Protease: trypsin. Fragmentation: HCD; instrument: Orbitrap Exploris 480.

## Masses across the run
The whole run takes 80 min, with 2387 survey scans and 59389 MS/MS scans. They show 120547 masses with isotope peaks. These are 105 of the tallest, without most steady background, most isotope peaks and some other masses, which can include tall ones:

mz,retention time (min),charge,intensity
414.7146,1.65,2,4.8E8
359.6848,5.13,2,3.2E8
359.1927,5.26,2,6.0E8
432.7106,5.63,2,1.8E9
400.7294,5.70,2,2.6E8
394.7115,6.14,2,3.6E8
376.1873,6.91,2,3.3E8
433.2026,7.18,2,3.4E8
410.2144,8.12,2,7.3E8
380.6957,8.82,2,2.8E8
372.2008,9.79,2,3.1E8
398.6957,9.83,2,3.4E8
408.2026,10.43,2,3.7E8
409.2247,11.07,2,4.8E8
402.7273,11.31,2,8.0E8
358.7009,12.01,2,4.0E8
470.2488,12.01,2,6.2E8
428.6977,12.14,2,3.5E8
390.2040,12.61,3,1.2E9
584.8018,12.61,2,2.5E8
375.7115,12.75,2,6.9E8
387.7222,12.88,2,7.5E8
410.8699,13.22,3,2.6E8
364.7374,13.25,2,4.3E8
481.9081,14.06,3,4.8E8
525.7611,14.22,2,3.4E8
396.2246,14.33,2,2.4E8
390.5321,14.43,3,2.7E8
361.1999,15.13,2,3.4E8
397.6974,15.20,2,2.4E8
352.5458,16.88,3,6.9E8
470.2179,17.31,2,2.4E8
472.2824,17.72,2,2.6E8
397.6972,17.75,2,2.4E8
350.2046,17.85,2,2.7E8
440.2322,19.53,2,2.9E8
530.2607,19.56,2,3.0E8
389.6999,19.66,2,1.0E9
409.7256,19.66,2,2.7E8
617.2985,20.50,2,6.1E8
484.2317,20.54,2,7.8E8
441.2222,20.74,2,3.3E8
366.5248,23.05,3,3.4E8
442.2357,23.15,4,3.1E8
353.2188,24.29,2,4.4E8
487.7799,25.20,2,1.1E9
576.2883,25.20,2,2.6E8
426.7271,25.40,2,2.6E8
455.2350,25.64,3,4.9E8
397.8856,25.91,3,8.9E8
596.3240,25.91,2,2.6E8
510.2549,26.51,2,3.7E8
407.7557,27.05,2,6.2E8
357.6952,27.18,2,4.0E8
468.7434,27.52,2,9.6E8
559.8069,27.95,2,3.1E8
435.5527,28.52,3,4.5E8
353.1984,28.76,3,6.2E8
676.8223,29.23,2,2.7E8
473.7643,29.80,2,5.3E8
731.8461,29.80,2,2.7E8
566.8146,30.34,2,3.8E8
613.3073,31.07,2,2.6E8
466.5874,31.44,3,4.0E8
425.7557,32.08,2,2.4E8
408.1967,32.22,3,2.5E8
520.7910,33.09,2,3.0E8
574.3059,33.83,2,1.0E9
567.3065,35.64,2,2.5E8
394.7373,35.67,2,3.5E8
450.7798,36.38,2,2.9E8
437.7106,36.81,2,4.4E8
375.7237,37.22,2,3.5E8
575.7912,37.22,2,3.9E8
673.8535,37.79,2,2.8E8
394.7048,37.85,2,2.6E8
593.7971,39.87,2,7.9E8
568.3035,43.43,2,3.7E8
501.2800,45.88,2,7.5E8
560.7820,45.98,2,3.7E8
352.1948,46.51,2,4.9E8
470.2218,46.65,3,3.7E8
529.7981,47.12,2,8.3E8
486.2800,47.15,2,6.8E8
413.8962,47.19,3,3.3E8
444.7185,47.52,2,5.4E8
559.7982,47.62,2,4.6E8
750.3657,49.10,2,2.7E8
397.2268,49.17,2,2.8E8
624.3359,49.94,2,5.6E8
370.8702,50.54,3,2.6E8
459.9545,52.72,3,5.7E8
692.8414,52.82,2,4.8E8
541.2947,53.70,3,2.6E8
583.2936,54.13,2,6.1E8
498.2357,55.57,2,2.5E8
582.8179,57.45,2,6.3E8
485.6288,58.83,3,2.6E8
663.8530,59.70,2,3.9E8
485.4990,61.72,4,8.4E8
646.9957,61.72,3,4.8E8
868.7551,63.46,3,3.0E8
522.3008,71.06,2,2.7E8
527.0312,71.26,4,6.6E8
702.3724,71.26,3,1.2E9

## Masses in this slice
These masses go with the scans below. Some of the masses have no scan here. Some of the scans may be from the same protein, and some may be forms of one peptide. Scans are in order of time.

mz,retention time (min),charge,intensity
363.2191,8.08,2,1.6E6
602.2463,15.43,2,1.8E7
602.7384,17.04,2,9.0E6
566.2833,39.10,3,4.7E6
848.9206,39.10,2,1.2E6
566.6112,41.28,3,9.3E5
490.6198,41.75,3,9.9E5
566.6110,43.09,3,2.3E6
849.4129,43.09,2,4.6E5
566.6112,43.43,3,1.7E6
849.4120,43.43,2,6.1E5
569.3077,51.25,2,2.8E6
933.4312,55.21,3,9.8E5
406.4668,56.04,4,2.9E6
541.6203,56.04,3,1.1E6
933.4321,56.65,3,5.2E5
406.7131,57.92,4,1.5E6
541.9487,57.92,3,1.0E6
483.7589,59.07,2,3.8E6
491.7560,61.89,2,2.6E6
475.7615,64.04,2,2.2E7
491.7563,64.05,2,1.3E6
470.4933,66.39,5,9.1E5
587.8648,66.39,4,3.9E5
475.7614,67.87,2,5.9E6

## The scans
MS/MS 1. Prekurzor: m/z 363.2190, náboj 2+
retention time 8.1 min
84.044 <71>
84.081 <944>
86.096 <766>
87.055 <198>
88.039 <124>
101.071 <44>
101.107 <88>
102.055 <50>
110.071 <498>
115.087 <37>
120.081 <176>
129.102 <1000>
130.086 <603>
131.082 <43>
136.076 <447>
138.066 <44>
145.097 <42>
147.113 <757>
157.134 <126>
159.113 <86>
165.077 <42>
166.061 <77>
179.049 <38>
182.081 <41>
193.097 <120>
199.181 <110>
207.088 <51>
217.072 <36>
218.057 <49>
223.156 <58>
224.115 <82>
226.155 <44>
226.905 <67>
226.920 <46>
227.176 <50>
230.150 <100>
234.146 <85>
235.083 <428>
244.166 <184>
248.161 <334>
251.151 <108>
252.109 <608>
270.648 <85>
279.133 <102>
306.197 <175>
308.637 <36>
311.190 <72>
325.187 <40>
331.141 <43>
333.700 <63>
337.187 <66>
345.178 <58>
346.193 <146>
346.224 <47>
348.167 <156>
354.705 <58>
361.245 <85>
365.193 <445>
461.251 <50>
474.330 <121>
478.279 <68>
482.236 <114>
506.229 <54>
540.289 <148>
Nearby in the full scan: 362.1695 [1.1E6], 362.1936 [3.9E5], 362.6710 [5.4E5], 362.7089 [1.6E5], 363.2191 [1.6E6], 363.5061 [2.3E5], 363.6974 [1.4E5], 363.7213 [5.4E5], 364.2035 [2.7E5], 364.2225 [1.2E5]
Putative peptide: GHGIITK
Estimated probability: 25%
Other possibilities: GGHIITK, probability 15%; another sequence or form, probability 60%
The peaks leave doubt about the order of one residue pair.
Peak assignments under the best match:
- 84.081: K-NH3 immonium
- 86.096: L/I immonium
- 101.107: K immonium
- 110.071: H immonium
- 129.102: y1-H2O
- 130.086: y1-NH3
- 147.113: y1
- 199.181: int(II-CO)
- 224.115: a3
- 227.176: int(II)
- 230.150: y2-H2O
- 248.161: y2
- 252.109: b3
- 354.705: precursor-NH3++
- 361.245: y3
- 365.193: b4
- 474.330: y4
- 478.279: b5

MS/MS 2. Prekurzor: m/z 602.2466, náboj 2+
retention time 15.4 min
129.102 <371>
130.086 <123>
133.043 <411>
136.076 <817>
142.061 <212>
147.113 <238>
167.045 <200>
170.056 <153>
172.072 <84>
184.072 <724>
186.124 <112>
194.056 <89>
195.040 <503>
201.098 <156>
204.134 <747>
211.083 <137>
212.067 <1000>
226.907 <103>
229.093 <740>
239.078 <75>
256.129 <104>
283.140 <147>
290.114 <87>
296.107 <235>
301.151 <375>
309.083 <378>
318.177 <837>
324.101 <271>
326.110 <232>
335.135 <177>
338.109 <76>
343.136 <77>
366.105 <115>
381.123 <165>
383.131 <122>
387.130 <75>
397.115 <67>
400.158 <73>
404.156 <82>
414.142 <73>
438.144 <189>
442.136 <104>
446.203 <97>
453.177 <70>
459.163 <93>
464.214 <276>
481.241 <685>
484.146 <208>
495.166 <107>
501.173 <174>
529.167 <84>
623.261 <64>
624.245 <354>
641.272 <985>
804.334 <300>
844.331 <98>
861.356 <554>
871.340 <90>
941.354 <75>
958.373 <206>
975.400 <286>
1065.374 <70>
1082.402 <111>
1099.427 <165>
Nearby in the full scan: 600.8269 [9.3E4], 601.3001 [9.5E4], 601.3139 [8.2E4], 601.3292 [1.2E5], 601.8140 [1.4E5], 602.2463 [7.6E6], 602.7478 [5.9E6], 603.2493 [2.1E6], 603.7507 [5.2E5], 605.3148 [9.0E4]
Putative peptide: NNNGYC[+57.0215]YNGK
Estimated probability: 99%
Peak assignments:
- 129.102: y1-H2O
- 130.086: y1-NH3
- 133.043: C(cam) immonium
- 136.076: Y immonium
- 147.113: y1
- 172.072: int(NG)
- 186.124: y2-H2O
- 201.098: a2
- 204.134: y2
- 211.083: b2-H2O
- 212.067: b2-NH3
- 229.093: b2
- 296.107: int(YC[+57.0215]-CO)
- 301.151: y3-NH3
- 318.177: y3
- 324.101: int(YC[+57.0215])
- 326.110: b3-NH3
- 335.135: int(NGY)
- 343.136: b3
- 381.123: int(GYC[+57.0215])
- 383.131: b4-NH3
- 400.158: b4
- 438.144: int(C[+57.0215]YN)
- 464.214: y4-NH3
- 481.241: y4
- 495.166: int(NGYC[+57.0215])
- 624.245: y5-NH3
- 641.272: y5
- 804.334: y6
- 844.331: y7-NH3
- 861.356: y7
- 958.373: y8-NH3
- 975.400: y8

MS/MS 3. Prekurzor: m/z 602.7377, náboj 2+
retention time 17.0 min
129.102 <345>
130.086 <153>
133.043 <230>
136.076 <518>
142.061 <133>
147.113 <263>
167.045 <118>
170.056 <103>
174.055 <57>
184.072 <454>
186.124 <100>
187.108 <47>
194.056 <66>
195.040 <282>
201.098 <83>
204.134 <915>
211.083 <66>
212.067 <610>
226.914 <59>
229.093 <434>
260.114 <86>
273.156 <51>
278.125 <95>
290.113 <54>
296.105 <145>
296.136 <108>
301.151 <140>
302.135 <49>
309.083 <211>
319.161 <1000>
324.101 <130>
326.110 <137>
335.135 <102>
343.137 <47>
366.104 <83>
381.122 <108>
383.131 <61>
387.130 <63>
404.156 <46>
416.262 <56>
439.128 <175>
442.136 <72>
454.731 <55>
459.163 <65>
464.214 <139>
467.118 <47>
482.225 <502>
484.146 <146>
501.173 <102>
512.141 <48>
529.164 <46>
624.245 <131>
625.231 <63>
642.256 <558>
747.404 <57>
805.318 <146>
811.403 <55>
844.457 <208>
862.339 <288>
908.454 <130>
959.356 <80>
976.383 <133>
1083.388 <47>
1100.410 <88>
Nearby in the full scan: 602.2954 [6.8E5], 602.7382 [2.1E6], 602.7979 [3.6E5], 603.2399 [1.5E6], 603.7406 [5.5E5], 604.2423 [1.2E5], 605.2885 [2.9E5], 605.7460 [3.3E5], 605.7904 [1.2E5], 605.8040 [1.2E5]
Against scan 2, the neutral mass is about 0.98 Da heavier. The peaks in common include that scan's b2, b3, y1 and y2. Moved by the same mass: that scan's y3 to 319.161, y4 to 482.225, y5 to 642.256, y6 to 805.318, y7 to 862.339.
Putative peptide: NNNGYC[+57.0215]YN[+0.9840]GK
Estimated probability: 99%
Peak assignments:
- 129.102: y1-H2O
- 130.086: y1-NH3
- 133.043: C(cam) immonium
- 136.076: Y immonium
- 147.113: y1
- 186.124: y2-H2O
- 187.108: y2-NH3
- 201.098: a2
- 204.134: y2
- 211.083: b2-H2O
- 212.067: b2-NH3
- 229.093: b2
- 296.105: int(YC[+57.0215]-CO)
- 301.151: y3-H2O
- 302.135: y3-NH3
- 319.161: y3
- 324.101: int(YC[+57.0215])
- 326.110: b3-NH3
- 335.135: int(NGY)
- 343.137: b3
- 381.122: int(GYC[+57.0215])
- 383.131: b4-NH3
- 439.128: int(C[+57.0215]YN[+0.9840])
- 464.214: y4-H2O
- 482.225: y4
- 625.231: y5-NH3
- 642.256: y5
- 805.318: y6
- 862.339: y7
- 959.356: y8-NH3
- 976.383: y8

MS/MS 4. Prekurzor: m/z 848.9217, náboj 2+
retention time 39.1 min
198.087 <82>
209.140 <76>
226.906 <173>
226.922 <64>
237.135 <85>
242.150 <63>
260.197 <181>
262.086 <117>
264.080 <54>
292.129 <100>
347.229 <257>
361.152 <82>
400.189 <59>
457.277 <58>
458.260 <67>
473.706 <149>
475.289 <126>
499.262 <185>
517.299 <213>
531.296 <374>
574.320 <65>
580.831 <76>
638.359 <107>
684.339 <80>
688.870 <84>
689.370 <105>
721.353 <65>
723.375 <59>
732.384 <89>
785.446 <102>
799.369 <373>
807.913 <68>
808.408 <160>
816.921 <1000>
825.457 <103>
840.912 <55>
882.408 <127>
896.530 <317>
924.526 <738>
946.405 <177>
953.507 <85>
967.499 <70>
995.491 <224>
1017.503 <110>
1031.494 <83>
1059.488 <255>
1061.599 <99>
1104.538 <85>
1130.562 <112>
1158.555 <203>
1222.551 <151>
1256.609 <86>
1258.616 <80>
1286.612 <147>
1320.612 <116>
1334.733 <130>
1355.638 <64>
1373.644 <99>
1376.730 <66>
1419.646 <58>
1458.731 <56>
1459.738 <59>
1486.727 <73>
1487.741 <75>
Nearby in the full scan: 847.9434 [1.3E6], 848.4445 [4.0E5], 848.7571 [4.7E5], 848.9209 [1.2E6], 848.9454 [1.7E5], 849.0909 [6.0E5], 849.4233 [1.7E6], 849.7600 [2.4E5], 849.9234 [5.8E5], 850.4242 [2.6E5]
Putative peptide: RNVEGQDM[+15.9949]LYQSLK
Estimated probability: 99%
Peak assignments:
- 260.197: y2
- 347.229: y3
- 400.189: b7++
- 457.277: y4-H2O
- 458.260: y4-NH3
- 473.706: b8++
- 475.289: y4
- 499.262: b4
- 684.339: b6
- 799.369: b7
- 816.921: precursor-CH4SO++
- 882.408: b8-CH4SO
- 946.405: b8
- 995.491: y8-H2O
- 1031.494: a9
- 1059.488: b9
- 1158.555: b10-CH4SO
- 1222.551: b10
- 1286.612: b11-CH4SO
- 1373.644: b12-CH4SO
- 1486.727: b13-CH4SO
- 1487.741: b13-CH4SO isotope

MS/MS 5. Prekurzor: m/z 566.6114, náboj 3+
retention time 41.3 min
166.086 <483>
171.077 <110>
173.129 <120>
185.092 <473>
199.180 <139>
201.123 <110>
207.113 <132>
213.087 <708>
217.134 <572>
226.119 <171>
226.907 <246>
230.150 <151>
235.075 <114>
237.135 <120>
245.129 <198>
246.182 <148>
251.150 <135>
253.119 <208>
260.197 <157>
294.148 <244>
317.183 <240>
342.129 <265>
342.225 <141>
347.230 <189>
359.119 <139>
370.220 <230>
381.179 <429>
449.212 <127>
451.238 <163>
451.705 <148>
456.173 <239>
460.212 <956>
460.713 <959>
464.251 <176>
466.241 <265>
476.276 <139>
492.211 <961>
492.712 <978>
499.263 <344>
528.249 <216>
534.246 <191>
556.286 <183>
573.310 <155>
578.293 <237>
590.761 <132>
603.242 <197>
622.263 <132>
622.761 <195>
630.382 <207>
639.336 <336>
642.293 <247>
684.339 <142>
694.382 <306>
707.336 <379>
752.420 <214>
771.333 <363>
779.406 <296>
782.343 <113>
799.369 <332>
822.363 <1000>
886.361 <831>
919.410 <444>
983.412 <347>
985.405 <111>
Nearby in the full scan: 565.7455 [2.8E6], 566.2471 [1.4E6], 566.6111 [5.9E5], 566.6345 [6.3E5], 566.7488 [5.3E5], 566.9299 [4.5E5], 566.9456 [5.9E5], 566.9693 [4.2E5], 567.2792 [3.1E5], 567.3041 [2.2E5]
Against scan 4, this peptide measures about 0.98 Da heavier. The peaks in common include scan 4's b4, b6, b7, y2 and y3. Moved by the same mass: that scan's y4 to 476.276.
Putative peptide: RNVEGQDM[+15.9949]LYQ[+0.9840]SLK
Estimated probability: 90%
Peak assignments:
- 260.197: y2
- 342.225: a3
- 347.230: y3
- 370.220: b3
- 476.276: y4
- 499.263: b4
- 556.286: b5
- 639.336: y5
- 684.339: b6
- 752.420: y6
- 782.343: b7-NH3
- 799.369: b7

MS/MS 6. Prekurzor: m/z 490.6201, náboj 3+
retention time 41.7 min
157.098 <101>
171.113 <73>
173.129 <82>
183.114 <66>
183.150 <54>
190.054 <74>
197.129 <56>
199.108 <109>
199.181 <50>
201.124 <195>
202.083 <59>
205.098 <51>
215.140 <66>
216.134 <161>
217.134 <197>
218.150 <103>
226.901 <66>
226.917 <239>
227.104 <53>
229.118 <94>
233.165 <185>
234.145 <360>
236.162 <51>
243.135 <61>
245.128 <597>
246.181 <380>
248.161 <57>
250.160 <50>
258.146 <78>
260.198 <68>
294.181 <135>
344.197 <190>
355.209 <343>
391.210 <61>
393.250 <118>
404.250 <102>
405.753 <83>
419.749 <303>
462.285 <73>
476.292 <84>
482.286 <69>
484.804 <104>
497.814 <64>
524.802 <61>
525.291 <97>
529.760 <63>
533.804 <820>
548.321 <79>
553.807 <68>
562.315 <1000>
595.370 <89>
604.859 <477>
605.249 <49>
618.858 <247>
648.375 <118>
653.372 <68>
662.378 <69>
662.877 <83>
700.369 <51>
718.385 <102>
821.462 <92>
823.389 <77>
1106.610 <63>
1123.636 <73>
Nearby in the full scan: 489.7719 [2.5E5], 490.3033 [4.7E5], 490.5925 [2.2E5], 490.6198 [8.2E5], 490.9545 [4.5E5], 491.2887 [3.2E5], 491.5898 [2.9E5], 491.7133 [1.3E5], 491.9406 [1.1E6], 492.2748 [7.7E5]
Putative peptide: RVRSLPEIDGLSK
Estimated probability: 99%
Peak assignments:
- 171.113: int(GL)
- 173.129: int(SL-CO)
- 183.114: int(SL-H2O)
- 199.108: int(PE-CO)
- 201.124: int(SL)
- 215.140: int(EI-CO)
- 216.134: y2-H2O
- 227.104: int(PE)
- 229.118: int(ID)
- 234.145: y2
- 243.135: int(EI)
- 250.160: b4++
- 258.146: int(GLS)
- 404.250: y4
- 419.749: b7++
- 476.292: b8++
- 482.286: b4-NH3
- 524.802: b9-H2O++
- 525.291: b9-NH3++
- 533.804: b9++
- 553.807: b10-NH3++
- 562.315: b10++
- 595.370: b5-NH3
- 618.858: b11++
- 648.375: y12-H2O++
- 653.372: b12-H2O++
- 662.378: b12++
- 662.877: b12++ isotope
- 821.462: b7-NH3

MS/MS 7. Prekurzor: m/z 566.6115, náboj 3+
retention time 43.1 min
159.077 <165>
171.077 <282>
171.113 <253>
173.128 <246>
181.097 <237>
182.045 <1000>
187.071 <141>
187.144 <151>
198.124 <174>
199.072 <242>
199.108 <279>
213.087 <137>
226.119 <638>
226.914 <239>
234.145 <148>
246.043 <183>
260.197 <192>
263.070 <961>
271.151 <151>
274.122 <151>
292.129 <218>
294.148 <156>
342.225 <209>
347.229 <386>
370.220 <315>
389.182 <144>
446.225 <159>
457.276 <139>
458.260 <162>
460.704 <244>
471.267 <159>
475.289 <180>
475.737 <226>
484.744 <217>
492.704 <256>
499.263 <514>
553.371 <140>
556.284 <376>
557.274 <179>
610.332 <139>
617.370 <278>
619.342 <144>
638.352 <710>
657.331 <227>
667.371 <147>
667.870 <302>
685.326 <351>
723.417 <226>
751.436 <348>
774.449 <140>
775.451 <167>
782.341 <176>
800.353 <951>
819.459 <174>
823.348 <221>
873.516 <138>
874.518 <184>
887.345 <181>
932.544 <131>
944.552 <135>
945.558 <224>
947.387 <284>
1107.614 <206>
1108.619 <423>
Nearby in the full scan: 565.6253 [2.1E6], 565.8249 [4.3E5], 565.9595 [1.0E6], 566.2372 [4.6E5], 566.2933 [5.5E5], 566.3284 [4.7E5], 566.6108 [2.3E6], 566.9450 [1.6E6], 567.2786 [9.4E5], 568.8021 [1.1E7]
Same precursor as scan 5, but 2 min later. A modification may sit on another residue here, which would move the fragments between the two sites. Recurring here: scan 5's b3, b4, b5, y2 and y3.
Putative peptide: RNVEGQ[+0.9840]DM[+15.9949]LYQSLK
Estimated probability: 99%
Peak assignments:
- 260.197: y2
- 271.151: b2
- 342.225: a3
- 347.229: y3
- 370.220: b3
- 457.276: y4-H2O
- 458.260: y4-NH3
- 471.267: a4
- 475.289: y4
- 499.263: b4
- 556.284: b5
- 638.352: y5
- 657.331: a6
- 685.326: b6
- 751.436: y6
- 782.341: b7-H2O
- 800.353: b7
- 947.387: b8

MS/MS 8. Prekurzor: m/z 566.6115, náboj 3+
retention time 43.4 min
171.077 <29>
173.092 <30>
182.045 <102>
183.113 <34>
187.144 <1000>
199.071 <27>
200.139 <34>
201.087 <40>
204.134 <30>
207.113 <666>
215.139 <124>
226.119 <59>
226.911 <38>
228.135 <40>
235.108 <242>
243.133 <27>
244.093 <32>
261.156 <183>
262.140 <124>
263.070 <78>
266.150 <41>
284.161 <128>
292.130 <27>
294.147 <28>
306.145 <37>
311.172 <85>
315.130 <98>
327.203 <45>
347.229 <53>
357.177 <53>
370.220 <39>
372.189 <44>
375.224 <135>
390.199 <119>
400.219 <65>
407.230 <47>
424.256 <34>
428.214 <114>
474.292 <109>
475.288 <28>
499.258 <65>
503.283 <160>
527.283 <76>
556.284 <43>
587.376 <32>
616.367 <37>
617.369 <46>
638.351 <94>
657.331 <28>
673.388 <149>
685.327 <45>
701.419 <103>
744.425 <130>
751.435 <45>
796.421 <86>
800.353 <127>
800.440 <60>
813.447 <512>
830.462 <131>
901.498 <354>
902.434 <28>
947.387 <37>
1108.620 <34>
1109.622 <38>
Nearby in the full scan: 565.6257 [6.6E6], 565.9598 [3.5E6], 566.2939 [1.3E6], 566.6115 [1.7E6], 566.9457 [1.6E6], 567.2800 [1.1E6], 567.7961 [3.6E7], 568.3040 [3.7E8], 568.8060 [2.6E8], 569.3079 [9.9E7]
Same precursor as scan 7 and at about the same time. Recurring here: scan 7's b5, b6, b7, b8, y3, y4, y5 and y6.
Putative peptide: RNVEGQ[+0.9840]DM[+15.9949]LYQSLK
Estimated probability: 90%
Peak assignments:
- 347.229: y3
- 370.220: b3
- 475.288: y4
- 499.258: b4
- 556.284: b5
- 638.351: y5
- 657.331: a6
- 685.327: b6
- 751.435: y6
- 800.353: b7
- 947.387: b8

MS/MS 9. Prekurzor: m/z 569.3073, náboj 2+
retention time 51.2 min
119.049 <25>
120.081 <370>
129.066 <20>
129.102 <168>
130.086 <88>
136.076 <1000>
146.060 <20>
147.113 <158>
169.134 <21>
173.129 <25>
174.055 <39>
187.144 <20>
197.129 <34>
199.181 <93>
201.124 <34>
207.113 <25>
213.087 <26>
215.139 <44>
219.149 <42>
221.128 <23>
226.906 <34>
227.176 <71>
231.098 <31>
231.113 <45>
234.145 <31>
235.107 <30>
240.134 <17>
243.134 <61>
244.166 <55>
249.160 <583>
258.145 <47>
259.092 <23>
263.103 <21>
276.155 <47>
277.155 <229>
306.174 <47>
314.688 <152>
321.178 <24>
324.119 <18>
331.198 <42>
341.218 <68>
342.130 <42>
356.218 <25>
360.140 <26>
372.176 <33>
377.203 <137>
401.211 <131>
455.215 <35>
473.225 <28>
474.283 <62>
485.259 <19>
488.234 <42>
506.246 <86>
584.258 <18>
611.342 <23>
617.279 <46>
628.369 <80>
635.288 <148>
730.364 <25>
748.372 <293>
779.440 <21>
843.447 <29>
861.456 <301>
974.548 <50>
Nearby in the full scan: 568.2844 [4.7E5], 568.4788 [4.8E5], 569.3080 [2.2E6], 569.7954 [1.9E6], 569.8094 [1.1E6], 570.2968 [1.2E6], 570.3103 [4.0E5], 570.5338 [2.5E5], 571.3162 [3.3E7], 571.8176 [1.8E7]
Putative peptide: YLLLEETEK
Estimated probability: 99%
Peak assignments:
- 129.102: y1-H2O
- 130.086: y1-NH3
- 136.076: Y immonium
- 147.113: y1
- 199.181: int(LL-CO)
- 213.087: int(ET-H2O)
- 215.139: int(LE-CO)
- 227.176: int(LL)
- 231.098: int(ET)
- 243.134: int(LE)
- 249.160: a2
- 258.145: y2-H2O
- 259.092: int(EE)
- 276.155: y2
- 277.155: b2
- 342.130: int(EET-H2O)
- 356.218: int(LLE)
- 360.140: int(EET)
- 372.176: int(LEE)
- 377.203: y3
- 473.225: int(LEET)
- 485.259: int(LLEE)
- 488.234: y4-H2O
- 506.246: y4
- 617.279: y5-H2O
- 635.288: y5
- 730.364: y6-H2O
- 748.372: y6
- 843.447: y7-H2O
- 861.456: y7
- 974.548: y8

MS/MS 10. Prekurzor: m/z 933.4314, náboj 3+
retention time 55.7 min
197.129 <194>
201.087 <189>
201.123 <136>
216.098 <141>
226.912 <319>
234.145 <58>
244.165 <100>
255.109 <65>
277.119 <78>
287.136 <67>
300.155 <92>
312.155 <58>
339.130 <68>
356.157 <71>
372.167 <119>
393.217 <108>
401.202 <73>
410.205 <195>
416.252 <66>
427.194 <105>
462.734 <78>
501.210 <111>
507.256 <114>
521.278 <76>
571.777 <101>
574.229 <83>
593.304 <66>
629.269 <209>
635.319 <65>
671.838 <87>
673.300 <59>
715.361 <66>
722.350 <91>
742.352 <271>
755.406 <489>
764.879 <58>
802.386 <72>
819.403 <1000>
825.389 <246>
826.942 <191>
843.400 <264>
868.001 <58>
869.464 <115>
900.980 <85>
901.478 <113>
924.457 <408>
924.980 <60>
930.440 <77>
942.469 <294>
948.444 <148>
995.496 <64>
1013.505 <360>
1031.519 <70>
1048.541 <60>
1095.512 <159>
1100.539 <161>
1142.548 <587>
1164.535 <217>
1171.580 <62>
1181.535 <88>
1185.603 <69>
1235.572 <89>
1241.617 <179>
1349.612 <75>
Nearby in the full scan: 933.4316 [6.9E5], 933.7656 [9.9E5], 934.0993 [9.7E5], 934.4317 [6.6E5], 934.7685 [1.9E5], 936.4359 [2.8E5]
Putative peptide: AYHEQLSVSEITNAC[+57.0215]FEPSNQM[+15.9949]VK
Estimated probability: 90%
Peak assignments:
- 287.136: int(TNA)
- 372.167: b3
- 393.217: y3
- 401.202: y7-H2O++
- 410.205: y7++
- 427.194: int(PSNQ)
- 501.210: b4
- 521.278: y4
- 574.229: int(PSNQM[+15.9949])
- 629.269: b5
- 635.319: y5
- 673.300: int(PSNQM[+15.9949]V)
- 722.350: y6
- 742.352: b6
- 755.406: y7-CH4SO
- 819.403: y7
- 930.440: y8-H2O
- 948.444: y8
- 1031.519: y9-CH4SO
- 1095.512: y9

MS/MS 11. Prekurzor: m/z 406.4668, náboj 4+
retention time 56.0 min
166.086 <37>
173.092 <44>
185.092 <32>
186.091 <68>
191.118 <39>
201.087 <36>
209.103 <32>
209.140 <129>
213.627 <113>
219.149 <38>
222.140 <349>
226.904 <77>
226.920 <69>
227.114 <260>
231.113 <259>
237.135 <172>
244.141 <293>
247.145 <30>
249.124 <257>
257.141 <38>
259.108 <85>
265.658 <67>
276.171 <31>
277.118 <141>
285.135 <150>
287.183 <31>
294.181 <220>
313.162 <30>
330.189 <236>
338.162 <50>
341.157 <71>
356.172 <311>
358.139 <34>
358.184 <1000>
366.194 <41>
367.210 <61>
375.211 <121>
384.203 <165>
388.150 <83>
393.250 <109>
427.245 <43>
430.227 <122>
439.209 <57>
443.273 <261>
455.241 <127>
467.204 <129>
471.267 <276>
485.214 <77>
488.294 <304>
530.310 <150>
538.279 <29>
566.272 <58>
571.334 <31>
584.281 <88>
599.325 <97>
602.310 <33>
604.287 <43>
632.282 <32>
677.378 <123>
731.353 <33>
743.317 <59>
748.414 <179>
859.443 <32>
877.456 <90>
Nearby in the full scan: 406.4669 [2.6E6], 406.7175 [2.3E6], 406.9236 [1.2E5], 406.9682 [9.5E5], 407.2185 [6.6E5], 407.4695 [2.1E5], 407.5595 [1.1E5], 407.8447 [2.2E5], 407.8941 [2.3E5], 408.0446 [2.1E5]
Putative peptide: SRNIQFEAFHVFK
Estimated probability: 99%
Peak assignments:
- 173.092: int(EA-CO)
- 201.087: int(EA)
- 209.140: int(HV-CO)
- 219.149: int(VF-CO)
- 227.114: b2-NH3
- 237.135: int(HV)
- 244.141: b2
- 247.145: int(VF)
- 249.124: int(FE-CO)
- 257.141: int(FH-CO)
- 259.108: int(FE-H2O)
- 265.658: y4++
- 276.171: y2-H2O
- 277.118: int(FE)
- 285.135: int(FH)
- 294.181: y2
- 330.189: a3
- 341.157: b3-NH3
- 356.172: int(AFH)
- 358.184: b3
- 366.194: y6-NH3++
- 384.203: int(FHV)
- 393.250: y3
- 430.227: y7-H2O++
- 443.273: a4
- 455.241: int(AFHV)
- 471.267: b4
- 485.214: int(EAFH)
- 530.310: y4
- 571.334: a5
- 599.325: b5
- 677.378: y5
- 748.414: y6
- 859.443: y7-H2O
- 877.456: y7

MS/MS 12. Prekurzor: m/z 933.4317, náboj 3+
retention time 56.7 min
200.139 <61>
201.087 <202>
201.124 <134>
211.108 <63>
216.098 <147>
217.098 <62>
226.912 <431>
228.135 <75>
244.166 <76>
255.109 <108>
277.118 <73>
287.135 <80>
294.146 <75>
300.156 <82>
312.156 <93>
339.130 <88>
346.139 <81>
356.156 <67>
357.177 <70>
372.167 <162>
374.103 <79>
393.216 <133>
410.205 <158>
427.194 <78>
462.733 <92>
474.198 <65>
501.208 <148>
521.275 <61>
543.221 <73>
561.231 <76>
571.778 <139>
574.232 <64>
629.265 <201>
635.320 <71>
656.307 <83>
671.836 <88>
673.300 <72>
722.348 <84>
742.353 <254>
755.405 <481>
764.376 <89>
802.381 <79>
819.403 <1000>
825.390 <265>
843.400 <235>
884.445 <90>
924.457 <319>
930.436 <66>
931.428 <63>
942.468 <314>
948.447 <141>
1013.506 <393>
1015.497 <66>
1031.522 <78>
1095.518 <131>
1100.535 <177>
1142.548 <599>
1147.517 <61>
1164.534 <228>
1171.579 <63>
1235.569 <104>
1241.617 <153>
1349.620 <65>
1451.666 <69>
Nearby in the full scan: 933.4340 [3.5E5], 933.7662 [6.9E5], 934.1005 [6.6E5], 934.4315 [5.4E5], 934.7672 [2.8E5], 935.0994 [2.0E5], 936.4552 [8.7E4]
The same precursor as scan 10. Recurring here: scan 10's y3, y4, y5, y6, y7, y7++, y8 and y9.
Putative peptide: AYHEQLSVSEITNAC[+57.0215]FEPSNQM[+15.9949]VK
Estimated probability: 99%
Peak assignments:
- 217.098: b2-H2O
- 287.135: int(TNA)
- 372.167: b3
- 393.216: y3
- 410.205: y7++
- 427.194: int(PSNQ)
- 501.208: b4
- 521.275: y4
- 574.232: int(PSNQM[+15.9949])
- 629.265: b5
- 635.320: y5
- 673.300: int(PSNQM[+15.9949]V)
- 722.348: y6
- 742.353: b6
- 755.405: y7-CH4SO
- 802.381: y7-NH3
- 819.403: y7
- 884.445: y8-CH4SO
- 930.436: y8-H2O
- 931.428: y8-NH3
- 948.447: y8
- 1031.522: y9-CH4SO
- 1095.518: y9

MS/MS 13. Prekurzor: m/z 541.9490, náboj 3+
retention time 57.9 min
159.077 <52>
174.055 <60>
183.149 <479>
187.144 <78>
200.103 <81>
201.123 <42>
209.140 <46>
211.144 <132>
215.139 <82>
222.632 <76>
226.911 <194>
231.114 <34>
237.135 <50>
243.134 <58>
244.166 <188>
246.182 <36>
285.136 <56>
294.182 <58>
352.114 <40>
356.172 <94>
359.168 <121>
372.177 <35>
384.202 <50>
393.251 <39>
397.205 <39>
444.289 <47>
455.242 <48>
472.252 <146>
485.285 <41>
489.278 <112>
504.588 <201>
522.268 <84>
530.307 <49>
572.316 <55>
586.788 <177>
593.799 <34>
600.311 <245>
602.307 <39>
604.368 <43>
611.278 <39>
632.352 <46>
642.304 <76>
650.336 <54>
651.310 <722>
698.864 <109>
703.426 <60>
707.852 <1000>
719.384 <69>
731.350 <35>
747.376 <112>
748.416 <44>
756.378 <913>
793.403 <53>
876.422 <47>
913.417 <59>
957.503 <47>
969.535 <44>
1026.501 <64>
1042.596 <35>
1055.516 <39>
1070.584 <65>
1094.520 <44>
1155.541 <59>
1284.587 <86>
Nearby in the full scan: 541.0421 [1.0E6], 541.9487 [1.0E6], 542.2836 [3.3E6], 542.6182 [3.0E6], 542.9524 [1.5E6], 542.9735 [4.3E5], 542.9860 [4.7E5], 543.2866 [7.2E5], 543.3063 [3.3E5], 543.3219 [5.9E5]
Relative to scan 11, the neutral mass is about 0.99 Da heavier. Shared peaks include scan 11's y2, y3, y4 and y6. Moved by the same mass: scan 11's b3 to 359.168, b4 to 472.252, b5 to 600.311.
Putative peptide: SRN[+0.9840]IQFEAFHVFK
Estimated probability: 90%
Peak assignments:
- 294.182: y2
- 359.168: b3
- 393.251: y3
- 472.252: b4
- 530.307: y4
- 572.316: a5
- 600.311: b5
- 719.384: a6
- 747.376: b6
- 748.416: y6
- 876.422: b7
- 1094.520: b9

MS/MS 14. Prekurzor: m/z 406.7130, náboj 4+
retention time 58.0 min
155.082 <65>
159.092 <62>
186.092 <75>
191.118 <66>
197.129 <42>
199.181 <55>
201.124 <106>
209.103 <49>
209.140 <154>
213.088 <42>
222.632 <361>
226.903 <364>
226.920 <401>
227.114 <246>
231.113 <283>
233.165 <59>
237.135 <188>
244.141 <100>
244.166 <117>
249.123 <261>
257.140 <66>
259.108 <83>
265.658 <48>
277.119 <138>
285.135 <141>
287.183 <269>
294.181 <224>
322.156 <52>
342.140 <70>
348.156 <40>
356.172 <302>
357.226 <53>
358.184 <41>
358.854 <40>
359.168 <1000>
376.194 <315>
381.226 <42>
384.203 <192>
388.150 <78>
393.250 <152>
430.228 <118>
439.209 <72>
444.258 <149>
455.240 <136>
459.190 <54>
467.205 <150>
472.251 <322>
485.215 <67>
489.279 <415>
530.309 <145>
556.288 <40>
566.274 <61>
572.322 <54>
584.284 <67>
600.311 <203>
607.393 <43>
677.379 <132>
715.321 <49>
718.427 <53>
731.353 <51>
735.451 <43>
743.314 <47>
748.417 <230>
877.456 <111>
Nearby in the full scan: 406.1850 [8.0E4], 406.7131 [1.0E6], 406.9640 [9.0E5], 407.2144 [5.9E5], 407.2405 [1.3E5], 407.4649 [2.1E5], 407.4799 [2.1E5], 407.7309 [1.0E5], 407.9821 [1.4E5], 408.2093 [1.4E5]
Same neutral mass as scan 13, at another charge and at about the same time. Shared peaks include scan 13's b3, b4, b5, y2, y3, y4 and y6.
Putative peptide: SRN[+0.9840]IQFEAFHVFK
Estimated probability: 98%
Peak assignments:
- 197.129: y3++
- 227.114: b2-NH3
- 244.141: b2
- 265.658: y4++
- 294.181: y2
- 342.140: b3-NH3
- 348.156: int(FEA)
- 356.172: int(AFH)
- 359.168: b3
- 384.203: int(FHV)
- 393.250: y3
- 430.228: y7-H2O++
- 444.258: a4
- 455.240: int(AFHV)
- 472.251: b4
- 485.215: int(EAFH)
- 530.309: y4
- 600.311: b5
- 677.379: y5
- 748.417: y6
- 877.456: y7

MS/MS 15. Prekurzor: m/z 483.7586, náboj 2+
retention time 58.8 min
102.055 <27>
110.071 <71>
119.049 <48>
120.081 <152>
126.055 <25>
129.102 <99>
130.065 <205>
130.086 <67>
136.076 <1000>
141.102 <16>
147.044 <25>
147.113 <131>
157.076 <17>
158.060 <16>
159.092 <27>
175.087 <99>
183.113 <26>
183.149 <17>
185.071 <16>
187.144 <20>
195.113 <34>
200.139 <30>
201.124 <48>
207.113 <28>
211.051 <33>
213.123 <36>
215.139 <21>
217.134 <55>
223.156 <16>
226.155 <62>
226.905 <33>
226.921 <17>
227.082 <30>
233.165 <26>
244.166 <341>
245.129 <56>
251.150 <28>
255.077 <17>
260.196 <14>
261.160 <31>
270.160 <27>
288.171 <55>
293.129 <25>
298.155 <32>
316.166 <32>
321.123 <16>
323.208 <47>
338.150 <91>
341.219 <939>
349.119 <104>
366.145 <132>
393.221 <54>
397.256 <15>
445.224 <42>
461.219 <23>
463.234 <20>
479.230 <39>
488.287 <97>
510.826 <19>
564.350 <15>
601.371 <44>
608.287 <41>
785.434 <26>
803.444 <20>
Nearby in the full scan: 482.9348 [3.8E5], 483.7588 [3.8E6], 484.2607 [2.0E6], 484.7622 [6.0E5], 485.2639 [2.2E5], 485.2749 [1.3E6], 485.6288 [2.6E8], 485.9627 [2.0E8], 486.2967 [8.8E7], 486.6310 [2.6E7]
Putative peptide: YW[+15.9949]LFPPK
Estimated probability: 90%
Peak assignments:
- 120.081: F immonium
- 129.102: y1-H2O
- 130.086: y1-NH3
- 136.076: Y immonium
- 147.113: y1
- 159.092: W immonium
- 195.113: int(PP)
- 217.134: int(FP-CO)
- 226.155: y2-H2O
- 233.165: int(LF-CO)
- 244.166: y2
- 245.129: int(FP)
- 261.160: int(LF)
- 288.171: int(W[+15.9949]L-CO)
- 316.166: int(W[+15.9949]L)
- 323.208: y3-H2O
- 338.150: a2
- 341.219: y3
- 366.145: b2
- 461.219: b3-H2O
- 463.234: int(W[+15.9949]LF)
- 479.230: b3
- 488.287: y4
- 601.371: y5
- 608.287: b4-H2O
- 803.444: y6

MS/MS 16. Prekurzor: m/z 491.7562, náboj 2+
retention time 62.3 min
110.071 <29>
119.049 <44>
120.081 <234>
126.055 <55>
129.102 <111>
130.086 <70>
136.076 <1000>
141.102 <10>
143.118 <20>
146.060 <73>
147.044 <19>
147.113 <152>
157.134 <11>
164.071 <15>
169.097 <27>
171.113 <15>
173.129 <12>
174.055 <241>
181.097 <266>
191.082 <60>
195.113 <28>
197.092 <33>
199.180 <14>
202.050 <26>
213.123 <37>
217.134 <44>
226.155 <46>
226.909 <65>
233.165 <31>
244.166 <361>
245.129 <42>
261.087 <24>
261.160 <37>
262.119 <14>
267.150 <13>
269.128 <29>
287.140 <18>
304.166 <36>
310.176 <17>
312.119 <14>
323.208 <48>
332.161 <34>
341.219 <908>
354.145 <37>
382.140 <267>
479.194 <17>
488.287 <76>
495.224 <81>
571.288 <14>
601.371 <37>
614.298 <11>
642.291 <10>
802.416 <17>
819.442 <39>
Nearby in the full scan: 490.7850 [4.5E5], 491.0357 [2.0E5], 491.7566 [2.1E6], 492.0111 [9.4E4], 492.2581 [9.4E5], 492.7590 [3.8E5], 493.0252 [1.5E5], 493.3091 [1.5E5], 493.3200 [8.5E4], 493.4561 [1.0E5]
Relative to scan 15, this peptide measures about 16.00 Da heavier. Shared peaks include scan 15's y1, y2, y3, y4 and y5. Moved by the same mass: scan 15's b2 to 382.140, b3 to 495.224, y6 to 819.442.
Putative peptide: YW[+31.9898]LFPPK
Estimated probability: 90%
Peak assignments:
- 120.081: F immonium
- 129.102: y1-H2O
- 130.086: y1-NH3
- 136.076: Y immonium
- 147.113: y1
- 195.113: int(PP)
- 217.134: int(FP-CO)
- 226.155: y2-H2O
- 233.165: int(LF-CO)
- 244.166: y2
- 245.129: int(FP)
- 261.160: int(LF)
- 304.166: int(W[+31.9898]L-CO)
- 323.208: y3-H2O
- 332.161: int(W[+31.9898]L)
- 341.219: y3
- 354.145: a2
- 382.140: b2
- 488.287: y4
- 495.224: b3
- 601.371: y5
- 614.298: a4
- 642.291: b4
- 802.416: y6-NH3
- 819.442: y6

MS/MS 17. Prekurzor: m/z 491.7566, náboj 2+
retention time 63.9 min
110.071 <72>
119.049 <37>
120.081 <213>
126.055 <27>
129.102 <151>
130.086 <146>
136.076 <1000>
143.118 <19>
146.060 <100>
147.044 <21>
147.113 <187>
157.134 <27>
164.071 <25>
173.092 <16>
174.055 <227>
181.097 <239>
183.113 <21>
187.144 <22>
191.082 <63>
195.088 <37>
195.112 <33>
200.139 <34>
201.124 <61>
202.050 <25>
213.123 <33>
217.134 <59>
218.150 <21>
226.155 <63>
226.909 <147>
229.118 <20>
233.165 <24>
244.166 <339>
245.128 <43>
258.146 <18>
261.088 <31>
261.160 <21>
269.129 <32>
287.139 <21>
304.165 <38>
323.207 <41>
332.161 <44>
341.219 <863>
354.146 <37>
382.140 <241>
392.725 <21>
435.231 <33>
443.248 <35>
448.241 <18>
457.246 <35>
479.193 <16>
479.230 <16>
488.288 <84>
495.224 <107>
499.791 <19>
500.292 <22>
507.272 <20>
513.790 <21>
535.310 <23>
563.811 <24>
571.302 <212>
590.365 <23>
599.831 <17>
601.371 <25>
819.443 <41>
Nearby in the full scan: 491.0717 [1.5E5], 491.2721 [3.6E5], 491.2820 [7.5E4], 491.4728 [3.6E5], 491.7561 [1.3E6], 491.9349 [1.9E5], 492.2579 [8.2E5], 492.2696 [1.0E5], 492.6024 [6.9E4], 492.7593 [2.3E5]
Same precursor as scan 16, but 2 min later. Shared peaks include scan 16's b2, b3, y1, y2, y3, y4, y5 and y6.
Putative peptide: YW[+31.9898]LFPPK
Estimated probability: 90%
Peak assignments:
- 120.081: F immonium
- 129.102: y1-H2O
- 130.086: y1-NH3
- 136.076: Y immonium
- 147.113: y1
- 195.112: int(PP)
- 217.134: int(FP-CO)
- 226.155: y2-H2O
- 233.165: int(LF-CO)
- 244.166: y2
- 245.128: int(FP)
- 261.160: int(LF)
- 304.165: int(W[+31.9898]L-CO)
- 323.207: y3-H2O
- 332.161: int(W[+31.9898]L)
- 341.219: y3
- 354.146: a2
- 382.140: b2
- 479.230: int(W[+31.9898]LF)
- 488.288: y4
- 495.224: b3
- 601.371: y5
- 819.443: y6

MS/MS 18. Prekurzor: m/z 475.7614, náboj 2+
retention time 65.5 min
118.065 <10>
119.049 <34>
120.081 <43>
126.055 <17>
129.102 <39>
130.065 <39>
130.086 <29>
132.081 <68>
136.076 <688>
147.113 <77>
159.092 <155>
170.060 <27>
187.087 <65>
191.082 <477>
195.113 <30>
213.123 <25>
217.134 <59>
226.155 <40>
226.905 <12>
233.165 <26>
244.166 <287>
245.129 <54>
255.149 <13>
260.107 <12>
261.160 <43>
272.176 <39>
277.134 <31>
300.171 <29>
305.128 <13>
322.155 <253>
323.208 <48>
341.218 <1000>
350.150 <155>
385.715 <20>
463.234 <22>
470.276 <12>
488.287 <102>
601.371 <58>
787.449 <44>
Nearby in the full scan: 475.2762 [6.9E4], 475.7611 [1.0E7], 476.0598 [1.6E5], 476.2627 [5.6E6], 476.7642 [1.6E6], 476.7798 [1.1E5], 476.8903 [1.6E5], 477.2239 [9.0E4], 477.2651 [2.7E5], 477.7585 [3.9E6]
Relative to scan 15, this peptide measures about 15.99 Da lighter. Shared peaks include scan 15's y1, y2, y3, y4 and y5. Shifted by that mass: that scan's b2 to 350.150, b3 to 463.234, y6 to 787.449.
Putative peptide: YWLFPPK
Estimated probability: 99%
Peak assignments:
- 120.081: F immonium
- 129.102: y1-H2O
- 130.086: y1-NH3
- 136.076: Y immonium
- 147.113: y1
- 159.092: W immonium
- 195.113: int(PP)
- 217.134: int(FP-CO)
- 226.155: y2-H2O
- 233.165: int(LF-CO)
- 244.166: y2
- 245.129: int(FP)
- 261.160: int(LF)
- 272.176: int(WL-CO)
- 300.171: int(WL)
- 322.155: a2
- 323.208: y3-H2O
- 341.218: y3
- 350.150: b2
- 385.715: y6-NH3++
- 463.234: b3
- 470.276: y4-H2O
- 488.287: y4
- 601.371: y5
- 787.449: y6

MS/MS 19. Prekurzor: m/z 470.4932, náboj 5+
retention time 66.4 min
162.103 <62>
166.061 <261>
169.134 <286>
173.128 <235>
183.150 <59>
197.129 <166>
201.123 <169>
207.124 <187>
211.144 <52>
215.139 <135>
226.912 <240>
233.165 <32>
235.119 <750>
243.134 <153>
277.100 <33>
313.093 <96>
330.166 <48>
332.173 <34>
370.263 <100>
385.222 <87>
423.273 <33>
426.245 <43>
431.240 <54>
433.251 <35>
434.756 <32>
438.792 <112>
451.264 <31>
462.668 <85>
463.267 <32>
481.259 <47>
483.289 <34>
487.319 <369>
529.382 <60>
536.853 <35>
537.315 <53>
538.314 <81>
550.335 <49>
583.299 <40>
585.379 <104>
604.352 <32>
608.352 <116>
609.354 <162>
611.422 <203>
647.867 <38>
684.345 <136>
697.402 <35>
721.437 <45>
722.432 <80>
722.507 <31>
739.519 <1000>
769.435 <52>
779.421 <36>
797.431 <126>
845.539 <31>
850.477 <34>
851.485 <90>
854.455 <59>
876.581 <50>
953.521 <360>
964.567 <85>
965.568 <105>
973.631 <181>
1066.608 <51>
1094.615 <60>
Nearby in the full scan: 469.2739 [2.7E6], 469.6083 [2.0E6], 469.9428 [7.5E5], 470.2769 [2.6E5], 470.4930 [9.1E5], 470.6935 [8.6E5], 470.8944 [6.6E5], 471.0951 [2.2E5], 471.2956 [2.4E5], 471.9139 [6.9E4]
Putative peptide: FLQHGTLVGLLPVPHPILIRK
Estimated probability: 99%
Peak assignments:
- 233.165: a2
- 332.173: int(PHP)
- 370.263: y6++
- 431.240: int(PVPH)
- 438.792: y7++
- 487.319: y8++
- 529.382: y4
- 536.853: y9++
- 537.315: b15+++
- 583.299: b5
- 585.379: y10++
- 684.345: b6
- 739.519: y6
- 769.435: a7
- 779.421: b7-H2O
- 797.431: b7
- 876.581: y7
- 953.521: b9
- 973.631: y8
- 1066.608: b10

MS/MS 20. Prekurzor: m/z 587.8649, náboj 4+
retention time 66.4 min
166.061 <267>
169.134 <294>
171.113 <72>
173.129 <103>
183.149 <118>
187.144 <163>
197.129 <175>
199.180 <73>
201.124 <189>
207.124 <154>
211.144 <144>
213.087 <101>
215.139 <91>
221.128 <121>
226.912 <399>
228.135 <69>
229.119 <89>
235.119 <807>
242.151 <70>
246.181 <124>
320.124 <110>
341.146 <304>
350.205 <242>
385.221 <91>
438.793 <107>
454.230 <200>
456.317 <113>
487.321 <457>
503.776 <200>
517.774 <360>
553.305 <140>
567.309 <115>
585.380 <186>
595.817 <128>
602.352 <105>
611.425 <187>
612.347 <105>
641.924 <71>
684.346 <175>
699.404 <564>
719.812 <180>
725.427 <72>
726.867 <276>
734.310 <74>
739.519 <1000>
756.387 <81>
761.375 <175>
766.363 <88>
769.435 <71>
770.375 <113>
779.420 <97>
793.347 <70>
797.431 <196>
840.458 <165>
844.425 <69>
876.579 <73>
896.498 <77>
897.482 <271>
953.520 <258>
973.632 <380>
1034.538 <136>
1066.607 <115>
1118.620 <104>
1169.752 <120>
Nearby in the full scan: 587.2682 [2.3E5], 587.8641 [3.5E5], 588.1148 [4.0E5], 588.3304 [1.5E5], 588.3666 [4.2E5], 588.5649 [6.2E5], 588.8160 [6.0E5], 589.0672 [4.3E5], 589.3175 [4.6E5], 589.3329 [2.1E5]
The same neutral mass as scan 19, at another charge and at about the same time. Shared peaks include that scan's b9, b10, y6, y7, y7++, y8, y8++ and y10++.
Putative peptide: FLQHGTLVGLLPVPHPILIRK
Estimated probability: 90%
Peak assignments:
- 438.793: y7++
- 487.321: y8++
- 585.380: y10++
- 641.924: y11++
- 684.346: b6
- 739.519: y6
- 769.435: a7
- 779.420: b7-H2O
- 797.431: b7
- 876.579: y7
- 896.498: b8
- 953.520: b9
- 973.632: y8
- 1066.607: b10
- 1169.752: y10

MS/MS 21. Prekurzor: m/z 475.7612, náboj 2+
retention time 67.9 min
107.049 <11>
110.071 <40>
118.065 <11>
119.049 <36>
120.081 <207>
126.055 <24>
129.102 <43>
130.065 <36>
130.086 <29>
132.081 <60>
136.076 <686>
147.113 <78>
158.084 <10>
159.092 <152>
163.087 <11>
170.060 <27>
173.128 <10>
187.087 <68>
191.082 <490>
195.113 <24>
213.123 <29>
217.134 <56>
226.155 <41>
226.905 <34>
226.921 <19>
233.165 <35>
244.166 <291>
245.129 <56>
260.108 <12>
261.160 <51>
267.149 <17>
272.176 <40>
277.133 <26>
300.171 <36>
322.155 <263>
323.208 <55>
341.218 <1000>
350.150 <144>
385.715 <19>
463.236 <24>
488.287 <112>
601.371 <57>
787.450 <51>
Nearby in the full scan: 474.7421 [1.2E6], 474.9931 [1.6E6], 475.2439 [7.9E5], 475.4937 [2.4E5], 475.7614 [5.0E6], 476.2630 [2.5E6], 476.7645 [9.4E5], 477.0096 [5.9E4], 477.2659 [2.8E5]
Same precursor as scan 18, but 2 min later. Recurring here: scan 18's b2, b3, y1, y2, y3, y4, y5 and y6.
Putative peptide: YWLFPPK
Estimated probability: 99%
Peak assignments:
- 120.081: F immonium
- 129.102: y1-H2O
- 130.086: y1-NH3
- 136.076: Y immonium
- 147.113: y1
- 159.092: W immonium
- 195.113: int(PP)
- 217.134: int(FP-CO)
- 226.155: y2-H2O
- 233.165: int(LF-CO)
- 244.166: y2
- 245.129: int(FP)
- 261.160: int(LF)
- 272.176: int(WL-CO)
- 300.171: int(WL)
- 322.155: a2
- 323.208: y3-H2O
- 341.218: y3
- 350.150: b2
- 385.715: y6-NH3++
- 463.236: b3
- 488.287: y4
- 601.371: y5
- 787.450: y6

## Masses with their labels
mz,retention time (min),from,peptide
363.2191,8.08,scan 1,GHGIITK (only a guess)
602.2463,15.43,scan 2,NNNGYC[+57.0215]YNGK
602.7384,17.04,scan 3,NNNGYC[+57.0215]YN[+0.9840]GK
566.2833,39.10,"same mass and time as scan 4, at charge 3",RNVEGQDM[+15.9949]LYQSLK
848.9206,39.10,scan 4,RNVEGQDM[+15.9949]LYQSLK
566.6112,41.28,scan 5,RNVEGQDM[+15.9949]LYQ[+0.9840]SLK
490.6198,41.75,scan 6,RVRSLPEIDGLSK
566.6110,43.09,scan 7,RNVEGQ[+0.9840]DM[+15.9949]LYQSLK
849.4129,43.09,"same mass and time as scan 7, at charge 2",RNVEGQ[+0.9840]DM[+15.9949]LYQSLK
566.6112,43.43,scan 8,RNVEGQ[+0.9840]DM[+15.9949]LYQSLK
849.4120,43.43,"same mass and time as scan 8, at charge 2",RNVEGQ[+0.9840]DM[+15.9949]LYQSLK
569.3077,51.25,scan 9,YLLLEETEK
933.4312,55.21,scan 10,AYHEQLSVSEITNAC[+57.0215]FEPSNQM[+15.9949]VK
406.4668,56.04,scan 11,SRNIQFEAFHVFK
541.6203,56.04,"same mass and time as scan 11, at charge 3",SRNIQFEAFHVFK
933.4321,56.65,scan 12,AYHEQLSVSEITNAC[+57.0215]FEPSNQM[+15.9949]VK
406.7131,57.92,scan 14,SRN[+0.9840]IQFEAFHVFK
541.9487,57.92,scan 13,SRN[+0.9840]IQFEAFHVFK
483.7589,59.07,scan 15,YW[+15.9949]LFPPK
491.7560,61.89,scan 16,YW[+31.9898]LFPPK
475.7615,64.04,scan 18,YWLFPPK
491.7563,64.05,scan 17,YW[+31.9898]LFPPK
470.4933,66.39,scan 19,FLQHGTLVGLLPVPHPILIRK
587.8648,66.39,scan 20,FLQHGTLVGLLPVPHPILIRK
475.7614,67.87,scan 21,YWLFPPK